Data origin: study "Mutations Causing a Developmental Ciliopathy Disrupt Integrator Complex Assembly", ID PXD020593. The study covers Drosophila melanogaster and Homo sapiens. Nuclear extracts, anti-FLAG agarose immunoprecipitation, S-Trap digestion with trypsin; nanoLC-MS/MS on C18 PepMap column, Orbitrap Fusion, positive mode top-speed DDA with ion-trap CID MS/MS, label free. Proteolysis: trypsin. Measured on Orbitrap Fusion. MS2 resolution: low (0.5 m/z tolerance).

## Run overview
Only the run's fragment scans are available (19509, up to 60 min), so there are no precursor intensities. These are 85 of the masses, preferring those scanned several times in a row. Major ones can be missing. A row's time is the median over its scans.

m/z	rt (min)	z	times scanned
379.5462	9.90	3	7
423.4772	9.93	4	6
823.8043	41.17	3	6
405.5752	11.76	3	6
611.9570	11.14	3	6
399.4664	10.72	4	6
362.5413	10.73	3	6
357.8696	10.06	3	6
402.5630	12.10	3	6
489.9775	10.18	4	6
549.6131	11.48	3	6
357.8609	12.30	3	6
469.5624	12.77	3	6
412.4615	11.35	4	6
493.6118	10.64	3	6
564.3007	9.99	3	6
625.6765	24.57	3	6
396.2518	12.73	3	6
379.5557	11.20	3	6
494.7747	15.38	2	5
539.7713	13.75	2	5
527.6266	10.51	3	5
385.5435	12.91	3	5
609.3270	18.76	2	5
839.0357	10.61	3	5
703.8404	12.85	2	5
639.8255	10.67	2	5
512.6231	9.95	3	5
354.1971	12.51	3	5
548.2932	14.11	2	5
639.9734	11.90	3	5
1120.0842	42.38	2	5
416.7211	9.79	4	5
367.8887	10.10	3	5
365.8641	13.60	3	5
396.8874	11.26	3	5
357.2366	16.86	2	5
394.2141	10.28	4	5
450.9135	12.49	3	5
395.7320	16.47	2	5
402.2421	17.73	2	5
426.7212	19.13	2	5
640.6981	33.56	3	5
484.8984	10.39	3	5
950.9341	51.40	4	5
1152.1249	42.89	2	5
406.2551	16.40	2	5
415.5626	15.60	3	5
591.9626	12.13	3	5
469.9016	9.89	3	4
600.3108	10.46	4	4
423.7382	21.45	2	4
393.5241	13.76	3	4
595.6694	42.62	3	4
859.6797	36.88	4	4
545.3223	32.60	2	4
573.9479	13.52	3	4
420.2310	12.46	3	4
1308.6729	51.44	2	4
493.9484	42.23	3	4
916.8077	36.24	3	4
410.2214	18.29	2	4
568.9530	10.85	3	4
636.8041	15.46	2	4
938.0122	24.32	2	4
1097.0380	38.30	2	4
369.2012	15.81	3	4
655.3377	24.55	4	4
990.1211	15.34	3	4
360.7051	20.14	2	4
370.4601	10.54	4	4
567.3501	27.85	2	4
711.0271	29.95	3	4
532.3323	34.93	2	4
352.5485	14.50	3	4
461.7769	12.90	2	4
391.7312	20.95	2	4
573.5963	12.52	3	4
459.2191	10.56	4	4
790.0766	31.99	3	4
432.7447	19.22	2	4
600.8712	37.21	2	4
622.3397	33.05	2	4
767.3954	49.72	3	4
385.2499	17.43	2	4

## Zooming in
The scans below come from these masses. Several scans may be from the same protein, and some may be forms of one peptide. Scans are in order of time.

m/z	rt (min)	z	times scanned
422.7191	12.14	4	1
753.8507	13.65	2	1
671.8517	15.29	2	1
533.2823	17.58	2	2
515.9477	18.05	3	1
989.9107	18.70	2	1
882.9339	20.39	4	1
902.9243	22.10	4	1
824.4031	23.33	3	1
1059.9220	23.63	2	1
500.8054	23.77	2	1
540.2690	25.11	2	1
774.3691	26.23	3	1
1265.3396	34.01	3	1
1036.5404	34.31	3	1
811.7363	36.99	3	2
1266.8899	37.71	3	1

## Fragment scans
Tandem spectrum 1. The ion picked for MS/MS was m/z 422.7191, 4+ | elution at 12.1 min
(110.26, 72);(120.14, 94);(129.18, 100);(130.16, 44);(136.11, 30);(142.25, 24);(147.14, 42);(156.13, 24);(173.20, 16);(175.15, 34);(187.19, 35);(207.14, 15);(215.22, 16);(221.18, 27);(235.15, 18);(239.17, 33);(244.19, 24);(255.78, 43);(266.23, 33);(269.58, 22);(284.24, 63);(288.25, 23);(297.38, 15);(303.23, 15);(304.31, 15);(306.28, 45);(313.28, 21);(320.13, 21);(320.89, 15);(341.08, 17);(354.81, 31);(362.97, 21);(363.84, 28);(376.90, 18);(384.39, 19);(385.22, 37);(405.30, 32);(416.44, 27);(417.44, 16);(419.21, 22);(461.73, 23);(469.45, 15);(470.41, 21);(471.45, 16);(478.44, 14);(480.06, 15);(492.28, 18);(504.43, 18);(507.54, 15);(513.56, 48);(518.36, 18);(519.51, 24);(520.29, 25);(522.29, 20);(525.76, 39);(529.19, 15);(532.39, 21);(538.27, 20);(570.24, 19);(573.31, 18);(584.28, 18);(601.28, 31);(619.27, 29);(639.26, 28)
Annotation: y1 +K at 147.14 | y2 +H at 284.24 | y3 +T at 385.22 | y4 +F at 532.39 | y5 +S at 619.27 | y13+++ at 525.76 | b2 +LT at 215.22 | b4 +FR at 518.36 | b6++ +PH at 376.90 | y1-H2O at 129.18 | y2-H2O at 266.23 | a2 at 187.19 | immonium H at 110.26 | immonium F at 120.14
Suggested sequence: LTFRPHSTESFTHK
Match probability: 0.99
Source protein: Another transcription unit protein (Atu, Q94546, Drosophila melanogaster)

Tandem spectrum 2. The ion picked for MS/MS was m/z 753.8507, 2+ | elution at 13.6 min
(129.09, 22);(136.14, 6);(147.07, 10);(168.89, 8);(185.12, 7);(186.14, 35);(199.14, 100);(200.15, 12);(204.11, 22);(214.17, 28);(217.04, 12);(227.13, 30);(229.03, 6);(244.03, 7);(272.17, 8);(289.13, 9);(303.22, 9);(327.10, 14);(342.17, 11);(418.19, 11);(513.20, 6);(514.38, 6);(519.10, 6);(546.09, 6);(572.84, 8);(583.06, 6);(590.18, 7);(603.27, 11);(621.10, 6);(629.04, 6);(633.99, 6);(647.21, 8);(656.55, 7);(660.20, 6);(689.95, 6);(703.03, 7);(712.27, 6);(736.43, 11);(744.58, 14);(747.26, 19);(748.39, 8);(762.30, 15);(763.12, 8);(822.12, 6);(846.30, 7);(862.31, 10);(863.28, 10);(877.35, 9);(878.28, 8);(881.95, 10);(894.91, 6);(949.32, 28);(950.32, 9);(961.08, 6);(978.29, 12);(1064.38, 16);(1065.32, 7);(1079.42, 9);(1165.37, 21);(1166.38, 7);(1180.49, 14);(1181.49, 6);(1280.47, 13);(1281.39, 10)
Annotation: y1 +K at 147.07 | y2 +G at 204.11 | y3 +V at 303.22 | y4 +D at 418.19 | y5 +Q at 546.09 | y6 +N at 660.20 | y7 +S at 747.26 | y8 +D at 862.31 | y9 +S at 949.32 | y10 +D at 1064.38 | y11 +T at 1165.37 | y12 +D at 1280.47 | b2 +LI at 227.13 | b3 +D at 342.17 | y1-H2O at 129.09 | y2-H2O at 186.14 | a2 at 199.14 | y7 13C at 748.39 | y9 13C at 950.32 | y10 13C at 1065.32 | y11 13C at 1166.38 | y12 13C at 1281.39
Suggested sequence: LIDTDSDSNQDVGK
Match probability: 0.99
Source protein: Another transcription unit protein (Atu, Q94546, Drosophila melanogaster)

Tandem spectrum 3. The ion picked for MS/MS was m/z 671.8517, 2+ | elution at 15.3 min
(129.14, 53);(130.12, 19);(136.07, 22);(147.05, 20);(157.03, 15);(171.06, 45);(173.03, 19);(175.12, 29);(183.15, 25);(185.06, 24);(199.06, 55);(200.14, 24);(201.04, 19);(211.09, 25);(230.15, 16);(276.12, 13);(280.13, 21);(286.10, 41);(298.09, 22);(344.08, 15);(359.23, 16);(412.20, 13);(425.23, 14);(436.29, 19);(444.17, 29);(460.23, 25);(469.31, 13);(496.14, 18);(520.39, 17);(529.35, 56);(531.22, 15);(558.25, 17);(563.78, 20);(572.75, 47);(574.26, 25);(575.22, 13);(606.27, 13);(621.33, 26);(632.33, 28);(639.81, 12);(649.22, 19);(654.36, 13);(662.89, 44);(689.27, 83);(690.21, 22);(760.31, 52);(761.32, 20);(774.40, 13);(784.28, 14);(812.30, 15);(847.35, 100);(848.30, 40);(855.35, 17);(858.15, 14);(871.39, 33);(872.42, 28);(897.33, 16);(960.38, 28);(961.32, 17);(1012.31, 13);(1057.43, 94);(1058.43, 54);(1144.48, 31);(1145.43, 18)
Annotation: y1 +R at 175.12 | y2 +T at 276.12 | y4 +PA at 444.17 | y5 +S at 531.22 | y6 +T at 632.33 | y7 +G at 689.27 | y8 +A at 760.31 | y9 +S at 847.35 | y10 +L at 960.38 | y11 +P at 1057.43 | y11++ at 529.35 | y12 +S at 1144.48 | y12++ at 572.75 | y13++ +P at 621.33 | b2 +TP at 199.06 | b3 +S at 286.10 | b5 +PL at 496.14 | b7 +SA at 654.36 | b9 +GT at 812.30 | y1-H2O at 157.03 | a2 at 171.06 | p-H2O++ at 662.89 | y7 13C at 690.21 | y8 13C at 761.32 | y9 13C at 848.30 | y10 13C at 961.32 | y11 13C at 1058.43 | y12 13C at 1145.43
Suggested sequence: TPSPLSAGTSPATR
Match probability: 0.99
Source protein: BTB-protein-VII, isoform F (BtbVII, Q9VZU5, Drosophila melanogaster)

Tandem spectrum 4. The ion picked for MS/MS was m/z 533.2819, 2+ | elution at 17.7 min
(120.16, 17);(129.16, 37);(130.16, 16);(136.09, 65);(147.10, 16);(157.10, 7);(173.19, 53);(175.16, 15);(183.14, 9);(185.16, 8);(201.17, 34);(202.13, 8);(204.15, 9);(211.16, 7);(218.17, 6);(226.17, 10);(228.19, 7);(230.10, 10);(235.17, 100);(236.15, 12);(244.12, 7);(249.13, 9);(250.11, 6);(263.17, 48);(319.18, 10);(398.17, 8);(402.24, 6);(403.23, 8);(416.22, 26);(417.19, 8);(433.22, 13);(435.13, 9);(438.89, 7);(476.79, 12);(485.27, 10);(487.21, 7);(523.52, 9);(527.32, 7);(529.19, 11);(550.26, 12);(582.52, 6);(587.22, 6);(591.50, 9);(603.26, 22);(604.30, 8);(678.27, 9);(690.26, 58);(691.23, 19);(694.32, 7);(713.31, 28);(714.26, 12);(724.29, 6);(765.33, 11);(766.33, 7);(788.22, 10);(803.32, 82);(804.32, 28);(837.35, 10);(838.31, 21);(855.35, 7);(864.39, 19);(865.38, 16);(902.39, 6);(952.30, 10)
Annotation: y1 +K at 147.10 | y2 +G at 204.15 | y3 +D at 319.18 | y4 +N at 433.22 | y6 +GL at 603.26 | y7 +S at 690.26 | y8 +I at 803.32 | y8++ at 402.24 | b2 +YV at 263.17 | y1-H2O at 129.16 | y5-NH3 at 529.19 | a2 at 235.17 | y6 13C at 604.30 | y7 13C at 691.23 | y8 13C at 804.32
Suggested sequence: YVISGLNDGK
Match probability: 0.99
Source protein: Uncharacterized protein (Ski8, Q9XZ19, Drosophila melanogaster)

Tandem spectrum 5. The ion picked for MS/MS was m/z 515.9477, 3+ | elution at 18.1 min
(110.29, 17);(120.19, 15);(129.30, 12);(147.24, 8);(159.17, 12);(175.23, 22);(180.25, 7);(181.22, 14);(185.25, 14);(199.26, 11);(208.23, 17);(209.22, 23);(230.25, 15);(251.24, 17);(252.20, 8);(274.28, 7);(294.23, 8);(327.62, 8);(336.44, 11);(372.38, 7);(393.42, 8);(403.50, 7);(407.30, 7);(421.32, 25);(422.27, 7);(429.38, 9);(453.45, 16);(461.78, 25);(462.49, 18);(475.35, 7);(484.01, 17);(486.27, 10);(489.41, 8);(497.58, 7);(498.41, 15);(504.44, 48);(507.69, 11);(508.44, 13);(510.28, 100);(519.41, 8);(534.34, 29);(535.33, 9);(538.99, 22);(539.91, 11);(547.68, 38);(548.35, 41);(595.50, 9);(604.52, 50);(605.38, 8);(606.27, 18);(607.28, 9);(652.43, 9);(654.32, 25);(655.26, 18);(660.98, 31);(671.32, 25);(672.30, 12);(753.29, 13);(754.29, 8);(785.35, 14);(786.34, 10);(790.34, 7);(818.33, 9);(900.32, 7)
Annotation: y1 +R at 175.23 | y2 +V at 274.28 | y3 +F at 421.32 | y4 +L at 534.34 | y5 +H at 671.32 | y5++ at 336.44 | y6 +N at 785.35 | y6++ at 393.42 | y7++ +H at 461.78 | y8++ +D at 519.41 | y9++ +G at 547.68 | y10++ +L at 604.52 | y11++ +L at 660.98 | b2-H2O at 208.23 | b7-H2O++ at 372.38 | b8-H2O++ at 429.38 | p-H2O+++ at 510.28 | immonium H at 110.29 | immonium F at 120.19 | y3 13C at 422.27 | y4 13C at 535.33 | y5 13C at 672.30
Suggested sequence: QPLLGDHNHLFVR
Match probability: 0.99
Source protein: Another transcription unit protein (Atu, Q94546, Drosophila melanogaster)

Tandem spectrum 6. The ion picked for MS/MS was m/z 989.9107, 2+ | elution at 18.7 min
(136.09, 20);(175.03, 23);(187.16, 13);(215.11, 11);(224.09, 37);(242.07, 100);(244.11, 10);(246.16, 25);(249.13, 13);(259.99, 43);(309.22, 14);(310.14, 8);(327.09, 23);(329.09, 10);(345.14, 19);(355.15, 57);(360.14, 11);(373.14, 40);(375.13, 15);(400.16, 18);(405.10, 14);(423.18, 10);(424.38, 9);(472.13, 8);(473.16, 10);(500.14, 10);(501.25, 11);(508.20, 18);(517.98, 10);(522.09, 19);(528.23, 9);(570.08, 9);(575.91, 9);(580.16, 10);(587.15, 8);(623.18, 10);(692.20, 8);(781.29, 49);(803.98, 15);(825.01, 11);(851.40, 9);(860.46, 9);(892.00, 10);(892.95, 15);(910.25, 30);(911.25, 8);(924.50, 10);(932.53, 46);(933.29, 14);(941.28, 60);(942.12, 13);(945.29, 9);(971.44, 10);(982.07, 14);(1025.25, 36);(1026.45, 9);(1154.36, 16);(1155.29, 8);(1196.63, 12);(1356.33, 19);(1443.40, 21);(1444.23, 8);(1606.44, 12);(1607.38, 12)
Annotation: y1 +R at 175.03 | y2 +A at 246.16 | y3 +E at 375.13 | y4 +F at 522.09 | y7 +GSD at 781.29 | y8 +E at 910.25 | y9 +D at 1025.25 | y10 +E at 1154.36 | y12 +SD at 1356.33 | y13 +S at 1443.40 | y14 +Y at 1606.44 | y14++ at 803.98 | y15++ +I at 860.46 | b3 +AST at 259.99 | b4 +I at 373.14 | b6 +YS at 623.18 | y15-H2O++ at 851.40 | b3-H2O at 242.07 | b4-H2O at 355.15 | b7-H2O at 692.20 | a4 at 345.14 | a5 at 508.20 | immonium Y at 136.09 | y8 13C at 911.25 | y9 13C at 1026.45 | y10 13C at 1155.29 | y13 13C at 1444.23 | y14 13C at 1607.38
Suggested sequence: ASTIYSSDEDEGSDFEAR
Match probability: 0.99
Source protein: Another transcription unit protein (Atu, Q94546, Drosophila melanogaster)

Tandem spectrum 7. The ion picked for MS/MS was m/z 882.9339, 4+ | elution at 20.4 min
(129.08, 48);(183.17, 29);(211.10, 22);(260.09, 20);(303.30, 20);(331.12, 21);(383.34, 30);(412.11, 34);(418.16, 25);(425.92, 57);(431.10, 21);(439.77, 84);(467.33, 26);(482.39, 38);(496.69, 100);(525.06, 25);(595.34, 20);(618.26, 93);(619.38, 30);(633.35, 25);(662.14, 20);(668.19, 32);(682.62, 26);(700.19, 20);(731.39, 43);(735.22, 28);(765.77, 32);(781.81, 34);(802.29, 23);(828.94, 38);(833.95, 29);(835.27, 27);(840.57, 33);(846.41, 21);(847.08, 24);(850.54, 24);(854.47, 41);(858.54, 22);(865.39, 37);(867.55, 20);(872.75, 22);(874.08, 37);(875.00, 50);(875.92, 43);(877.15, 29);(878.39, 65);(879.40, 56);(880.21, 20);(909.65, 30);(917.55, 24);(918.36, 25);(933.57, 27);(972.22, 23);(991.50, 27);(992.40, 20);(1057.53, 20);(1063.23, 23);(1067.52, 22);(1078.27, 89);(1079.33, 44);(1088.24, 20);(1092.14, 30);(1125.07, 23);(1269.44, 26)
Annotation: y2 +IK at 260.09 | y3 +A at 331.12 | y4 +S at 418.16 | y6 +SL at 618.26 | y7 +I at 731.39 | y8 +A at 802.29 | y25++ at 1269.44 | b5 at 482.39 | b7 +GE at 668.19 | b8++ +P at 383.34 | b9++ +L at 439.77 | b10 +I at 991.50 | b10++ at 496.69 | b11++ +G at 525.06 | b18++ at 865.39 | b25+++ at 828.94 | b2++ or y1-H2O at 129.08 | b19++ or b28+++ at 933.57 | y6 13C at 619.38 | b10 13C at 992.40
Suggested sequence: KKPGAGEPLIGGGTSSYQHDEGSDDENAISLSAIK
Match probability: 0.90
Source protein: Another transcription unit protein (Atu, Q94546, Drosophila melanogaster)

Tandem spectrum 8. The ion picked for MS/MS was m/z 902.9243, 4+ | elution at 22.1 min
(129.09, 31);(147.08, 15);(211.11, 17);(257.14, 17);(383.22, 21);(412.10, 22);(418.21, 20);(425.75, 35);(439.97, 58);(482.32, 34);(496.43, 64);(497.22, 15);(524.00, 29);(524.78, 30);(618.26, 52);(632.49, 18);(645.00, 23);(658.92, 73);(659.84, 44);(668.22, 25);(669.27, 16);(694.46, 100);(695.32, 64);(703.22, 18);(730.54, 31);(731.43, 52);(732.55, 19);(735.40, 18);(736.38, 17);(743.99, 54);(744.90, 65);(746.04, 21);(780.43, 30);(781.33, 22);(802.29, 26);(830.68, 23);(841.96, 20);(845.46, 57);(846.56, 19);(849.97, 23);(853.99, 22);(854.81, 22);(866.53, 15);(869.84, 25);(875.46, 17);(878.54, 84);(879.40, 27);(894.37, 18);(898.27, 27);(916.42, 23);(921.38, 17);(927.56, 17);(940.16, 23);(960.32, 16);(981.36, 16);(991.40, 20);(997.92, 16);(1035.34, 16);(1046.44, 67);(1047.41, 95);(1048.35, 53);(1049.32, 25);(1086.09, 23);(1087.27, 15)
Annotation: y1 +K at 147.08 | y4 +SAI at 418.21 | y6 +SL at 618.26 | y7 +I at 731.43 | y8 +A at 802.29 | y9 +N at 916.42 | y28+++ at 981.36 | b2 +KK at 257.14 | b5 +PGA at 482.32 | b7 +GE at 668.22 | b9++ +PL at 439.97 | b10 +I at 991.40 | b10++ at 496.43 | b11++ +G at 524.78 | b14++ +GGT at 632.49 | b28+++ at 960.32 | b29+++ +I at 997.92 | b2++ or y1-H2O at 129.09 | b8++ or a4 at 383.22 | y19++ or b21-H3PO4++ at 1046.44 | y7 13C at 732.55
Suggested sequence: KKPGAGEPLIGGGTSS[Phospho]YQHDEGSDDENAISLSAIK
Match probability: 0.35
Alternative assignments: KKPGAGEPLIGGGTS[Phospho]SYQHDEGSDDENAISLSAIK - 0.35; KKPGAGEPLIGGGTSSYQHDEGS[Phospho]DDENAISLSAIK - 0.10; KKPGAGEPLIGGGT[Phospho]SSYQHDEGSDDENAISLSAIK - 0.05
Localization is not certain.
Source protein: Another transcription unit protein (Atu, Q94546, Drosophila melanogaster)

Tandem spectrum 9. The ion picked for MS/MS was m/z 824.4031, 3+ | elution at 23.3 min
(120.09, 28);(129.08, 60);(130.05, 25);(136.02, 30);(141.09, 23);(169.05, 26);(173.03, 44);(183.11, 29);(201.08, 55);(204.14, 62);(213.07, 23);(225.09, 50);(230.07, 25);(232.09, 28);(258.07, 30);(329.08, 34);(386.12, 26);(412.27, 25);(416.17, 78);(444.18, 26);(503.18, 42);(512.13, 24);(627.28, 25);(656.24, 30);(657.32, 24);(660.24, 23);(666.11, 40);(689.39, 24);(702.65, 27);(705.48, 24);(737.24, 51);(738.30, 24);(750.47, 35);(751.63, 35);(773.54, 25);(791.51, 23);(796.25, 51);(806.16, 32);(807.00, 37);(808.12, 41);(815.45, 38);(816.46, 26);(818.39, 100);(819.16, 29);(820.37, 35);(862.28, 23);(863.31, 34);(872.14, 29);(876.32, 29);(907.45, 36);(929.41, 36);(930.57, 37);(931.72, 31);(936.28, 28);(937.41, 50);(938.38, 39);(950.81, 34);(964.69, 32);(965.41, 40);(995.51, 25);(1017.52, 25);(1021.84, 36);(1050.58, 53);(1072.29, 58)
Annotation: y2 +GK at 204.14 | y4 +PD at 416.17 | y5 +S at 503.18 | y7 +AY at 737.24 | y9 +SI at 937.41 | y10 +L at 1050.58 | y14++ at 750.47 | y15++ +N[Deamidated] at 808.12 | y16++ +Q at 872.14 | y17++ +A at 907.45 | y18++ +D at 965.41 | y19++ +L at 1021.84 | y20++ +T at 1072.29 | b2 +AE at 201.08 | b3 +Q at 329.08 | y1-H2O at 129.08 | b2-H2O at 183.11 | a2 at 173.03 | p-H2O+++ at 818.39 | immonium Y at 136.02 | y7 13C at 738.30
Suggested sequence: AEQTLDAQN[Deamidated]GKYTLSIAYSPDGK
Match probability: 0.90
Source protein: Uncharacterized protein (Ski8, Q9XZ19, Drosophila melanogaster)

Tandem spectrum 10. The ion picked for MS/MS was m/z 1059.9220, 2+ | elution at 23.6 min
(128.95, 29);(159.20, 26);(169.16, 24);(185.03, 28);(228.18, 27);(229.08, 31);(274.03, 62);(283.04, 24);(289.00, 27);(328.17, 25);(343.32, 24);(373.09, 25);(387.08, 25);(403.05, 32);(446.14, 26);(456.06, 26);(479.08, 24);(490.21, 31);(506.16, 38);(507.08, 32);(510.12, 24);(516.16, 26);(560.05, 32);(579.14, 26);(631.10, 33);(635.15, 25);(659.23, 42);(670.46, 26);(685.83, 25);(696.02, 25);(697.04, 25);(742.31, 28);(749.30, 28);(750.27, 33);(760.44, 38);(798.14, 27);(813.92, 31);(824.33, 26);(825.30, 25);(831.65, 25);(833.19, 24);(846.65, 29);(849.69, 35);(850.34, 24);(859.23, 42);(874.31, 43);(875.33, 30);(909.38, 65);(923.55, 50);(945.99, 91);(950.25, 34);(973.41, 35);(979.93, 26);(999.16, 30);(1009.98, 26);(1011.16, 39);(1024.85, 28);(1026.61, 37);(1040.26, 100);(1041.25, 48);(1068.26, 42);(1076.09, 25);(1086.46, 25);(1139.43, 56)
Annotation: y2 +NR at 289.00 | y4 +C[Carbamidomethyl]G at 506.16 | y5 +E at 635.15 | y6 +N at 749.30 | y7 +C[Carbamidomethyl] at 909.38 | y8 +M at 1040.26 | y9 +V at 1139.43 | y15++ at 923.55 | b3 +SAD at 274.03 | b4 +E at 403.05 | b6 +PM at 631.10 | b8 +TT at 833.19 | y3-H2O at 328.17 | y8 13C at 1041.25
Suggested sequence: SADEPMTTFVMC[Carbamidomethyl]NEC[Carbamidomethyl]GNR
Match probability: 0.99
Source protein: Transcription elongation factor S-II (TfIIS, P20232, Drosophila melanogaster)

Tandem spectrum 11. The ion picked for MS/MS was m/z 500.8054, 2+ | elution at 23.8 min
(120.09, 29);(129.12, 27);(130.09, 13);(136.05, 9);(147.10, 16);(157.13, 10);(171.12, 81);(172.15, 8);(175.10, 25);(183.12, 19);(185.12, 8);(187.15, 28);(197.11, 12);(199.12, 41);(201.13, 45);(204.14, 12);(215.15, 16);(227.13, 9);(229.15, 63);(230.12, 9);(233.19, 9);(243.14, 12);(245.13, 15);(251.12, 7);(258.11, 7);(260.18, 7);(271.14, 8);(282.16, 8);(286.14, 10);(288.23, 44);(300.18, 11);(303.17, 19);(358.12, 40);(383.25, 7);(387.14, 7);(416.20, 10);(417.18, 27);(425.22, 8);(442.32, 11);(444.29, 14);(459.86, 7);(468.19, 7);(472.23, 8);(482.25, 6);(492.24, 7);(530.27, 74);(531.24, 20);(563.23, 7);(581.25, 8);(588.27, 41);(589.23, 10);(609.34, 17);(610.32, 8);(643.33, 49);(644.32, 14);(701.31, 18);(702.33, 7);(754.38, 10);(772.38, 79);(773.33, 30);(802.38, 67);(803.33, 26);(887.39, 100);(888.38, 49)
Annotation: y1 +K at 147.10 | y2 +G at 204.14 | y3 +V at 303.17 | y4 +L at 416.20 | y5 +D at 531.24 | y6 +G at 588.27 | y7 +I at 701.31 | y8 +T at 802.38 | b2 +VV at 199.12 | b3 +T at 300.18 | y1-H2O at 129.12 | y3-NH3 at 286.14 | b3-H2O at 282.16 | a2 at 171.12 | y6 13C at 589.23 | y7 13C at 702.33 | y8 13C at 803.33
Suggested sequence: VVTIGDLVGK
Match probability: 0.99
Source protein: Bromodomain containing 7/9 (Brd7-9, Q9VLX2, Drosophila melanogaster)

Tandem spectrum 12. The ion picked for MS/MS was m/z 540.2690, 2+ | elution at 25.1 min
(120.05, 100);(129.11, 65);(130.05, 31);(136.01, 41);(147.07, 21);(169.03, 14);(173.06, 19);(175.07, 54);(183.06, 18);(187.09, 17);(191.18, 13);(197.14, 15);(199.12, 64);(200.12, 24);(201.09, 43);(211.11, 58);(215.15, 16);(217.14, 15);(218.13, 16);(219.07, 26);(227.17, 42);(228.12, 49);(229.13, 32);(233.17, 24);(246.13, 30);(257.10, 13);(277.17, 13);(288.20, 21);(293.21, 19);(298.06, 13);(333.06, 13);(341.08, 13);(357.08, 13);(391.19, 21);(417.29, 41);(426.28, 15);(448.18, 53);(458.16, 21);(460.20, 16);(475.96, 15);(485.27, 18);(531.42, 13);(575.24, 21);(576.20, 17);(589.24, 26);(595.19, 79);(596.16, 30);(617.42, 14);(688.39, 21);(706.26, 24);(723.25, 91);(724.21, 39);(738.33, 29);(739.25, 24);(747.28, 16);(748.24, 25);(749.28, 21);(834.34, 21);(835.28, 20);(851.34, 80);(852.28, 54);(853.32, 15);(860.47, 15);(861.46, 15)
Annotation: y1 +R at 175.07 | y2 +L at 288.20 | y3 +C[Carbamidomethyl] at 448.18 | y4 +F at 595.19 | y4++ at 298.06 | y5 +Q at 723.25 | y6 +Q at 851.34 | y6++ at 426.28 | b3 +[Acetyl]-SVQ at 357.08 | b4 +Q at 485.27 | y5-NH3 at 706.26 | y6-NH3 at 834.34 | b2-H2O at 211.11 | a2 at 201.09 | p-H2O++ at 531.42 | immonium F at 120.05 | y4 13C at 596.16 | y5 13C at 724.21 | y6 13C at 852.28
Suggested sequence: [Acetyl]-SVQQFC[Carbamidomethyl]LR
Match probability: 0.99
Source protein: BTB-protein-VII, isoform F (BtbVII, Q9VZU5, Drosophila melanogaster)

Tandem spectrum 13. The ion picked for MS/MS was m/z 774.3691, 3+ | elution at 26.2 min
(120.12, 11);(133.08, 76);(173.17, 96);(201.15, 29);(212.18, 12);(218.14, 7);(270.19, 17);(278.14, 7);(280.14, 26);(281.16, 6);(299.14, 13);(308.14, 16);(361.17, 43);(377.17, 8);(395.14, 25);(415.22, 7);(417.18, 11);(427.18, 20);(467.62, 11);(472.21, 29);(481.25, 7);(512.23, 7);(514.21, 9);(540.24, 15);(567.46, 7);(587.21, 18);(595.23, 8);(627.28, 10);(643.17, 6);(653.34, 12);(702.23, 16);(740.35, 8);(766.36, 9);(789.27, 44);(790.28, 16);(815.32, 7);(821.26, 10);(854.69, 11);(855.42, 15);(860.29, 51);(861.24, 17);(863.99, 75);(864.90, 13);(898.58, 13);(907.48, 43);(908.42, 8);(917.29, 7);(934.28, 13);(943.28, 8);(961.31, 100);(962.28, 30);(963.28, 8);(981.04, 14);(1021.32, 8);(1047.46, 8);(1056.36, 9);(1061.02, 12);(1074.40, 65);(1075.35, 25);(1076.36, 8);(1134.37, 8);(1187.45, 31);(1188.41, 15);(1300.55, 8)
Annotation: y2 +MK at 278.14 | y3 +H at 415.22 | y4 +G at 472.21 | y5 +D at 587.21 | y6 +D at 702.23 | y7 +S at 789.27 | y7++ at 395.14 | y8 +A at 860.29 | y9 +T at 961.31 | y9++ at 481.25 | y10 +L at 1074.40 | y11 +L at 1187.45 | y12 +L at 1300.55 | y15++ +NSQ at 815.32 | y16++ +P at 863.99 | y17++ +S at 907.48 | y18++ +F at 981.04 | y19++ +C[Carbamidomethyl] at 1061.02 | b2 +SL at 201.15 | b3 +C[Carbamidomethyl] at 361.17 | b5 +FS at 595.23 | b9 at 1021.32 | b10 +L at 1134.37 | y9-H2O at 943.28 | y17-H2O++ at 898.58 | a2 at 173.17 | immonium F at 120.12 | y7 13C at 790.28 | y8 13C at 861.24 | y9 13C at 962.28 | y10 13C at 1075.35 | y11 13C at 1188.41
Suggested sequence: SLC[Carbamidomethyl]FSPNSQLLLTASDDGHMK
Match probability: 0.99
Source protein: Uncharacterized protein (Ski8, Q9XZ19, Drosophila melanogaster)

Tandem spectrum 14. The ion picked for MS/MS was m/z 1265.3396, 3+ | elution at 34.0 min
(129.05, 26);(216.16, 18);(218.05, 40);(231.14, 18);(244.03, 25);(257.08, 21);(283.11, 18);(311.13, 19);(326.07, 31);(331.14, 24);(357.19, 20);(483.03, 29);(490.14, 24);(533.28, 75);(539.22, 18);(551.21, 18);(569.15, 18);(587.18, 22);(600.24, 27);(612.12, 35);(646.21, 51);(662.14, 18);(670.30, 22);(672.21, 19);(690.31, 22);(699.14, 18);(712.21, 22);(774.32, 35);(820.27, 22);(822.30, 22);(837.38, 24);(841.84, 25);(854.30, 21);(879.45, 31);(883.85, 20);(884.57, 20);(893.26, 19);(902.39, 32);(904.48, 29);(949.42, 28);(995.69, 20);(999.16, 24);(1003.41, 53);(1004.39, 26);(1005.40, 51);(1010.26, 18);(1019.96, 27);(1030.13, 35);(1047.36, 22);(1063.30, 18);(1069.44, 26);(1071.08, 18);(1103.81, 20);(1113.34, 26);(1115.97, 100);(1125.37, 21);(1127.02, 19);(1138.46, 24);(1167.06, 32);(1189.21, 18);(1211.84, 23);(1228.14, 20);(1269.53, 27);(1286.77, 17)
Annotation: y2 +AK at 218.05 | y3 +L at 331.14 | y5 +SD at 533.28 | y6 +I at 646.21 | y7 +Q at 774.32 | y8 +Q at 902.39 | y9 +T at 1003.41 | b5 at 539.22 | b12 at 1269.53 | b19++ at 1005.40 | b21++ +IQ at 1125.37 | b23++ +TA at 1211.84 | y1-H2O at 129.05 | b3-H2O at 311.13 | b22-H2O++ at 1167.06 | y9 13C at 1004.39
Suggested sequence: LSQPLPNHLGLVQPAGQEEIQTAQQLTQQISDLAK
Match probability: 0.90
Source protein: Bromodomain containing 7/9 (Brd7-9, Q9VLX2, Drosophila melanogaster)

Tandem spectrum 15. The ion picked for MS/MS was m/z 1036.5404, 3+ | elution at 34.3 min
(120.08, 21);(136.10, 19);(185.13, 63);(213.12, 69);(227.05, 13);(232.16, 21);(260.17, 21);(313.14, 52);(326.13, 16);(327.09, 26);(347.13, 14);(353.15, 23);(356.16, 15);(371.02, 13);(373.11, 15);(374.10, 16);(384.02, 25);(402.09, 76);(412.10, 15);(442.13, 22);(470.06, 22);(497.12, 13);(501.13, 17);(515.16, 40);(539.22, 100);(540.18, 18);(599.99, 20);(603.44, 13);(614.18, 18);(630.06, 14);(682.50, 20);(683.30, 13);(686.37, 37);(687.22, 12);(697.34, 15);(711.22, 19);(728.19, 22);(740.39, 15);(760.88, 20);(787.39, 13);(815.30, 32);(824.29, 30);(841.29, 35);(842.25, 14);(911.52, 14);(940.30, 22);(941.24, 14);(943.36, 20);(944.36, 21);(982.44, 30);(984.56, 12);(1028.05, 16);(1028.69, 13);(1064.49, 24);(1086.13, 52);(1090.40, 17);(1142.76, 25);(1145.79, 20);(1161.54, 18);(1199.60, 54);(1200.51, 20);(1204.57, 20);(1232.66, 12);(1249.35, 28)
Annotation: y2 +LK at 260.17 | y3 +I at 373.11 | y6 +PIV at 682.50 | y13++ at 760.88 | y18++ at 1064.49 | y19++ +Y at 1145.79 | y21++ +SS at 1232.66 | b2 +IV at 213.12 | b3 +L at 326.13 | y3-NH3 at 356.16 | a2 at 185.13 | y10 or b21-H2O++ at 1204.57 | immonium F at 120.08 | immonium Y at 136.10
Suggested sequence: IVLSAC[Carbamidomethyl]SSYFQALFTTNPC[Carbamidomethyl]QHPIVILK
Match probability: 0.90
Source protein: BTB-protein-VII, isoform F (BtbVII, Q9VZU5, Drosophila melanogaster)

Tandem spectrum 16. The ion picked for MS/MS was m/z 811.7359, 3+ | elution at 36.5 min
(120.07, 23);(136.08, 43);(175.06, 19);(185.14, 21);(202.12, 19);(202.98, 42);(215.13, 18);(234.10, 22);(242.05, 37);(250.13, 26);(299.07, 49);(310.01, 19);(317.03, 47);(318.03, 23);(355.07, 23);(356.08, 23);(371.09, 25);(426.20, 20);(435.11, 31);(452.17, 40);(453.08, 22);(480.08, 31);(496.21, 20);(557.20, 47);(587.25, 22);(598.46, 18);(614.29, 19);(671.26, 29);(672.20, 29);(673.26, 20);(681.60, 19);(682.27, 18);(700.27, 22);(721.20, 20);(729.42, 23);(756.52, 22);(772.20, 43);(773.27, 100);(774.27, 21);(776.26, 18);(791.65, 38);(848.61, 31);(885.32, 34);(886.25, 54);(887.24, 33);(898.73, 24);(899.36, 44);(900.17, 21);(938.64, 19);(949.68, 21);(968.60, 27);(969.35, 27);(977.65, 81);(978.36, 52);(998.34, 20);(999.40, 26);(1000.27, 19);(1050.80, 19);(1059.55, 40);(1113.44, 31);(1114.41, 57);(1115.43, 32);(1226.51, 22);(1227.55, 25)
Annotation: y2 +SK at 234.10 | y3 +H at 371.09 | y5 +GE at 557.20 | y6 +N at 671.26 | y7 +T at 772.20 | y8 +L at 885.32 | y9 +I at 998.34 | y10 +D at 1113.44 | y11 +L at 1226.51 | y11++ at 614.29 | y15++ at 791.65 | y17++ +TI at 898.73 | y19++ +GT at 977.65 | y22+++ +SNY at 773.27 | b2 +DS at 202.98 | b3 +N at 317.03 | b4 +Y at 480.08 | y19-H2O++ at 968.60 | b7-H2O at 721.20 | a2 at 175.06 | immonium Y at 136.08
Suggested sequence: DSNYGTTIANGLLDILTNGEHSK
Match probability: 0.99
Source protein: Bromodomain containing 7/9 (Brd7-9, Q9VLX2, Drosophila melanogaster)

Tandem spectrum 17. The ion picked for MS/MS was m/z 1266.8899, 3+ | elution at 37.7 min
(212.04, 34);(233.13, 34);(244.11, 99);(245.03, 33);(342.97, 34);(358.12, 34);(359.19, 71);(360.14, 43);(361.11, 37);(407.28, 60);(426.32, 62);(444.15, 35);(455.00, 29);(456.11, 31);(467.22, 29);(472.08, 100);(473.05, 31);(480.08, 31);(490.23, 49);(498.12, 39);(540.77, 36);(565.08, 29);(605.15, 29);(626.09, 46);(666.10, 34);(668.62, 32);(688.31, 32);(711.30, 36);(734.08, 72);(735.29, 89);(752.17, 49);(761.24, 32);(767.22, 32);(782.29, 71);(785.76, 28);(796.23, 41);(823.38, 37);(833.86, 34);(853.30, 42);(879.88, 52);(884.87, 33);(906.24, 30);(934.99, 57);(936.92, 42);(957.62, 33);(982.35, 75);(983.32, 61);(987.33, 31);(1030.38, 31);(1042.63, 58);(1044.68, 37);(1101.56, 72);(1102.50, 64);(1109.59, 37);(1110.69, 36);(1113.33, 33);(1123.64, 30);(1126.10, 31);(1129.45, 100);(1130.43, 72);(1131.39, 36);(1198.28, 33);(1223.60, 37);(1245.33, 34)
Annotation: y3 +EGR at 361.11 | y4 +E at 490.23 | y5 +D at 605.15 | y6 +M[Oxidation] at 752.17 | y7 +T at 853.30 | y8 +E at 982.35 | b19++ at 1101.56
Suggested sequence: LPNFLSVVTHPFDPETYEDEIDEEETM[Oxidation]DEEGR
Match probability: 0.90
Source protein: Another transcription unit protein (Atu, Q94546, Drosophila melanogaster)

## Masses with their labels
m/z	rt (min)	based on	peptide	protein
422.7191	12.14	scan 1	LTFRPHSTESFTHK	Atu
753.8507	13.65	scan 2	LIDTDSDSNQDVGK	Atu
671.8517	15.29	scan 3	TPSPLSAGTSPATR	BtbVII
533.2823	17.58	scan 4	YVISGLNDGK	Ski8
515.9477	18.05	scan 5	QPLLGDHNHLFVR	Atu
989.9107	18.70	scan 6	ASTIYSSDEDEGSDFEAR	Atu
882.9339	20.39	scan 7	KKPGAGEPLIGGGTSSYQHDEGSDDENAISLSAIK	Atu
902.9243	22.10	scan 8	KKPGAGEPLIGGGTSS[Phospho]YQHDEGSDDENAISLSAIK (site uncertain)	Atu
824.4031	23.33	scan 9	AEQTLDAQN[Deamidated]GKYTLSIAYSPDGK	Ski8
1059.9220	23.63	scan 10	SADEPMTTFVMC[Carbamidomethyl]NEC[Carbamidomethyl]GNR	TfIIS
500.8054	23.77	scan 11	VVTIGDLVGK	Brd7-9
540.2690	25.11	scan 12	[Acetyl]-SVQQFC[Carbamidomethyl]LR	BtbVII
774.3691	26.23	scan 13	SLC[Carbamidomethyl]FSPNSQLLLTASDDGHMK	Ski8
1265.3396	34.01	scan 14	LSQPLPNHLGLVQPAGQEEIQTAQQLTQQISDLAK	Brd7-9
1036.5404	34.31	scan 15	IVLSAC[Carbamidomethyl]SSYFQALFTTNPC[Carbamidomethyl]QHPIVILK	BtbVII
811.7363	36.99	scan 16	DSNYGTTIANGLLDILTNGEHSK	Brd7-9
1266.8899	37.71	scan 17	LPNFLSVVTHPFDPETYEDEIDEEETM[Oxidation]DEEGR	Atu

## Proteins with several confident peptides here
- Scans 1, 2, 5, 6, 7, 8 and 17: 6 peptides of Another transcription unit protein (Atu, Q94546, Drosophila melanogaster). These scans cover residues 283-296, 400-431, 484-496, 511-524, 580-614 and 630-647 of its 725 residues.
- Scans 3, 12 and 15: 3 peptides of BTB-protein-VII, isoform F (BtbVII, Q9VZU5, Drosophila melanogaster). These scans cover residues 2-9, 47-73 and 243-256 of its 907 residues.
- Scans 4, 9 and 13: 3 peptides of Uncharacterized protein (Ski8, Q9XZ19, Drosophila melanogaster). These scans cover residues 141-150, 161-183 and 217-237 of its 331 residues.
- Scans 11, 14 and 16: 3 peptides of Bromodomain containing 7/9 (Brd7-9, Q9VLX2, Drosophila melanogaster). These scans cover residues 516-525, 599-621 and 727-761 of its 861 residues.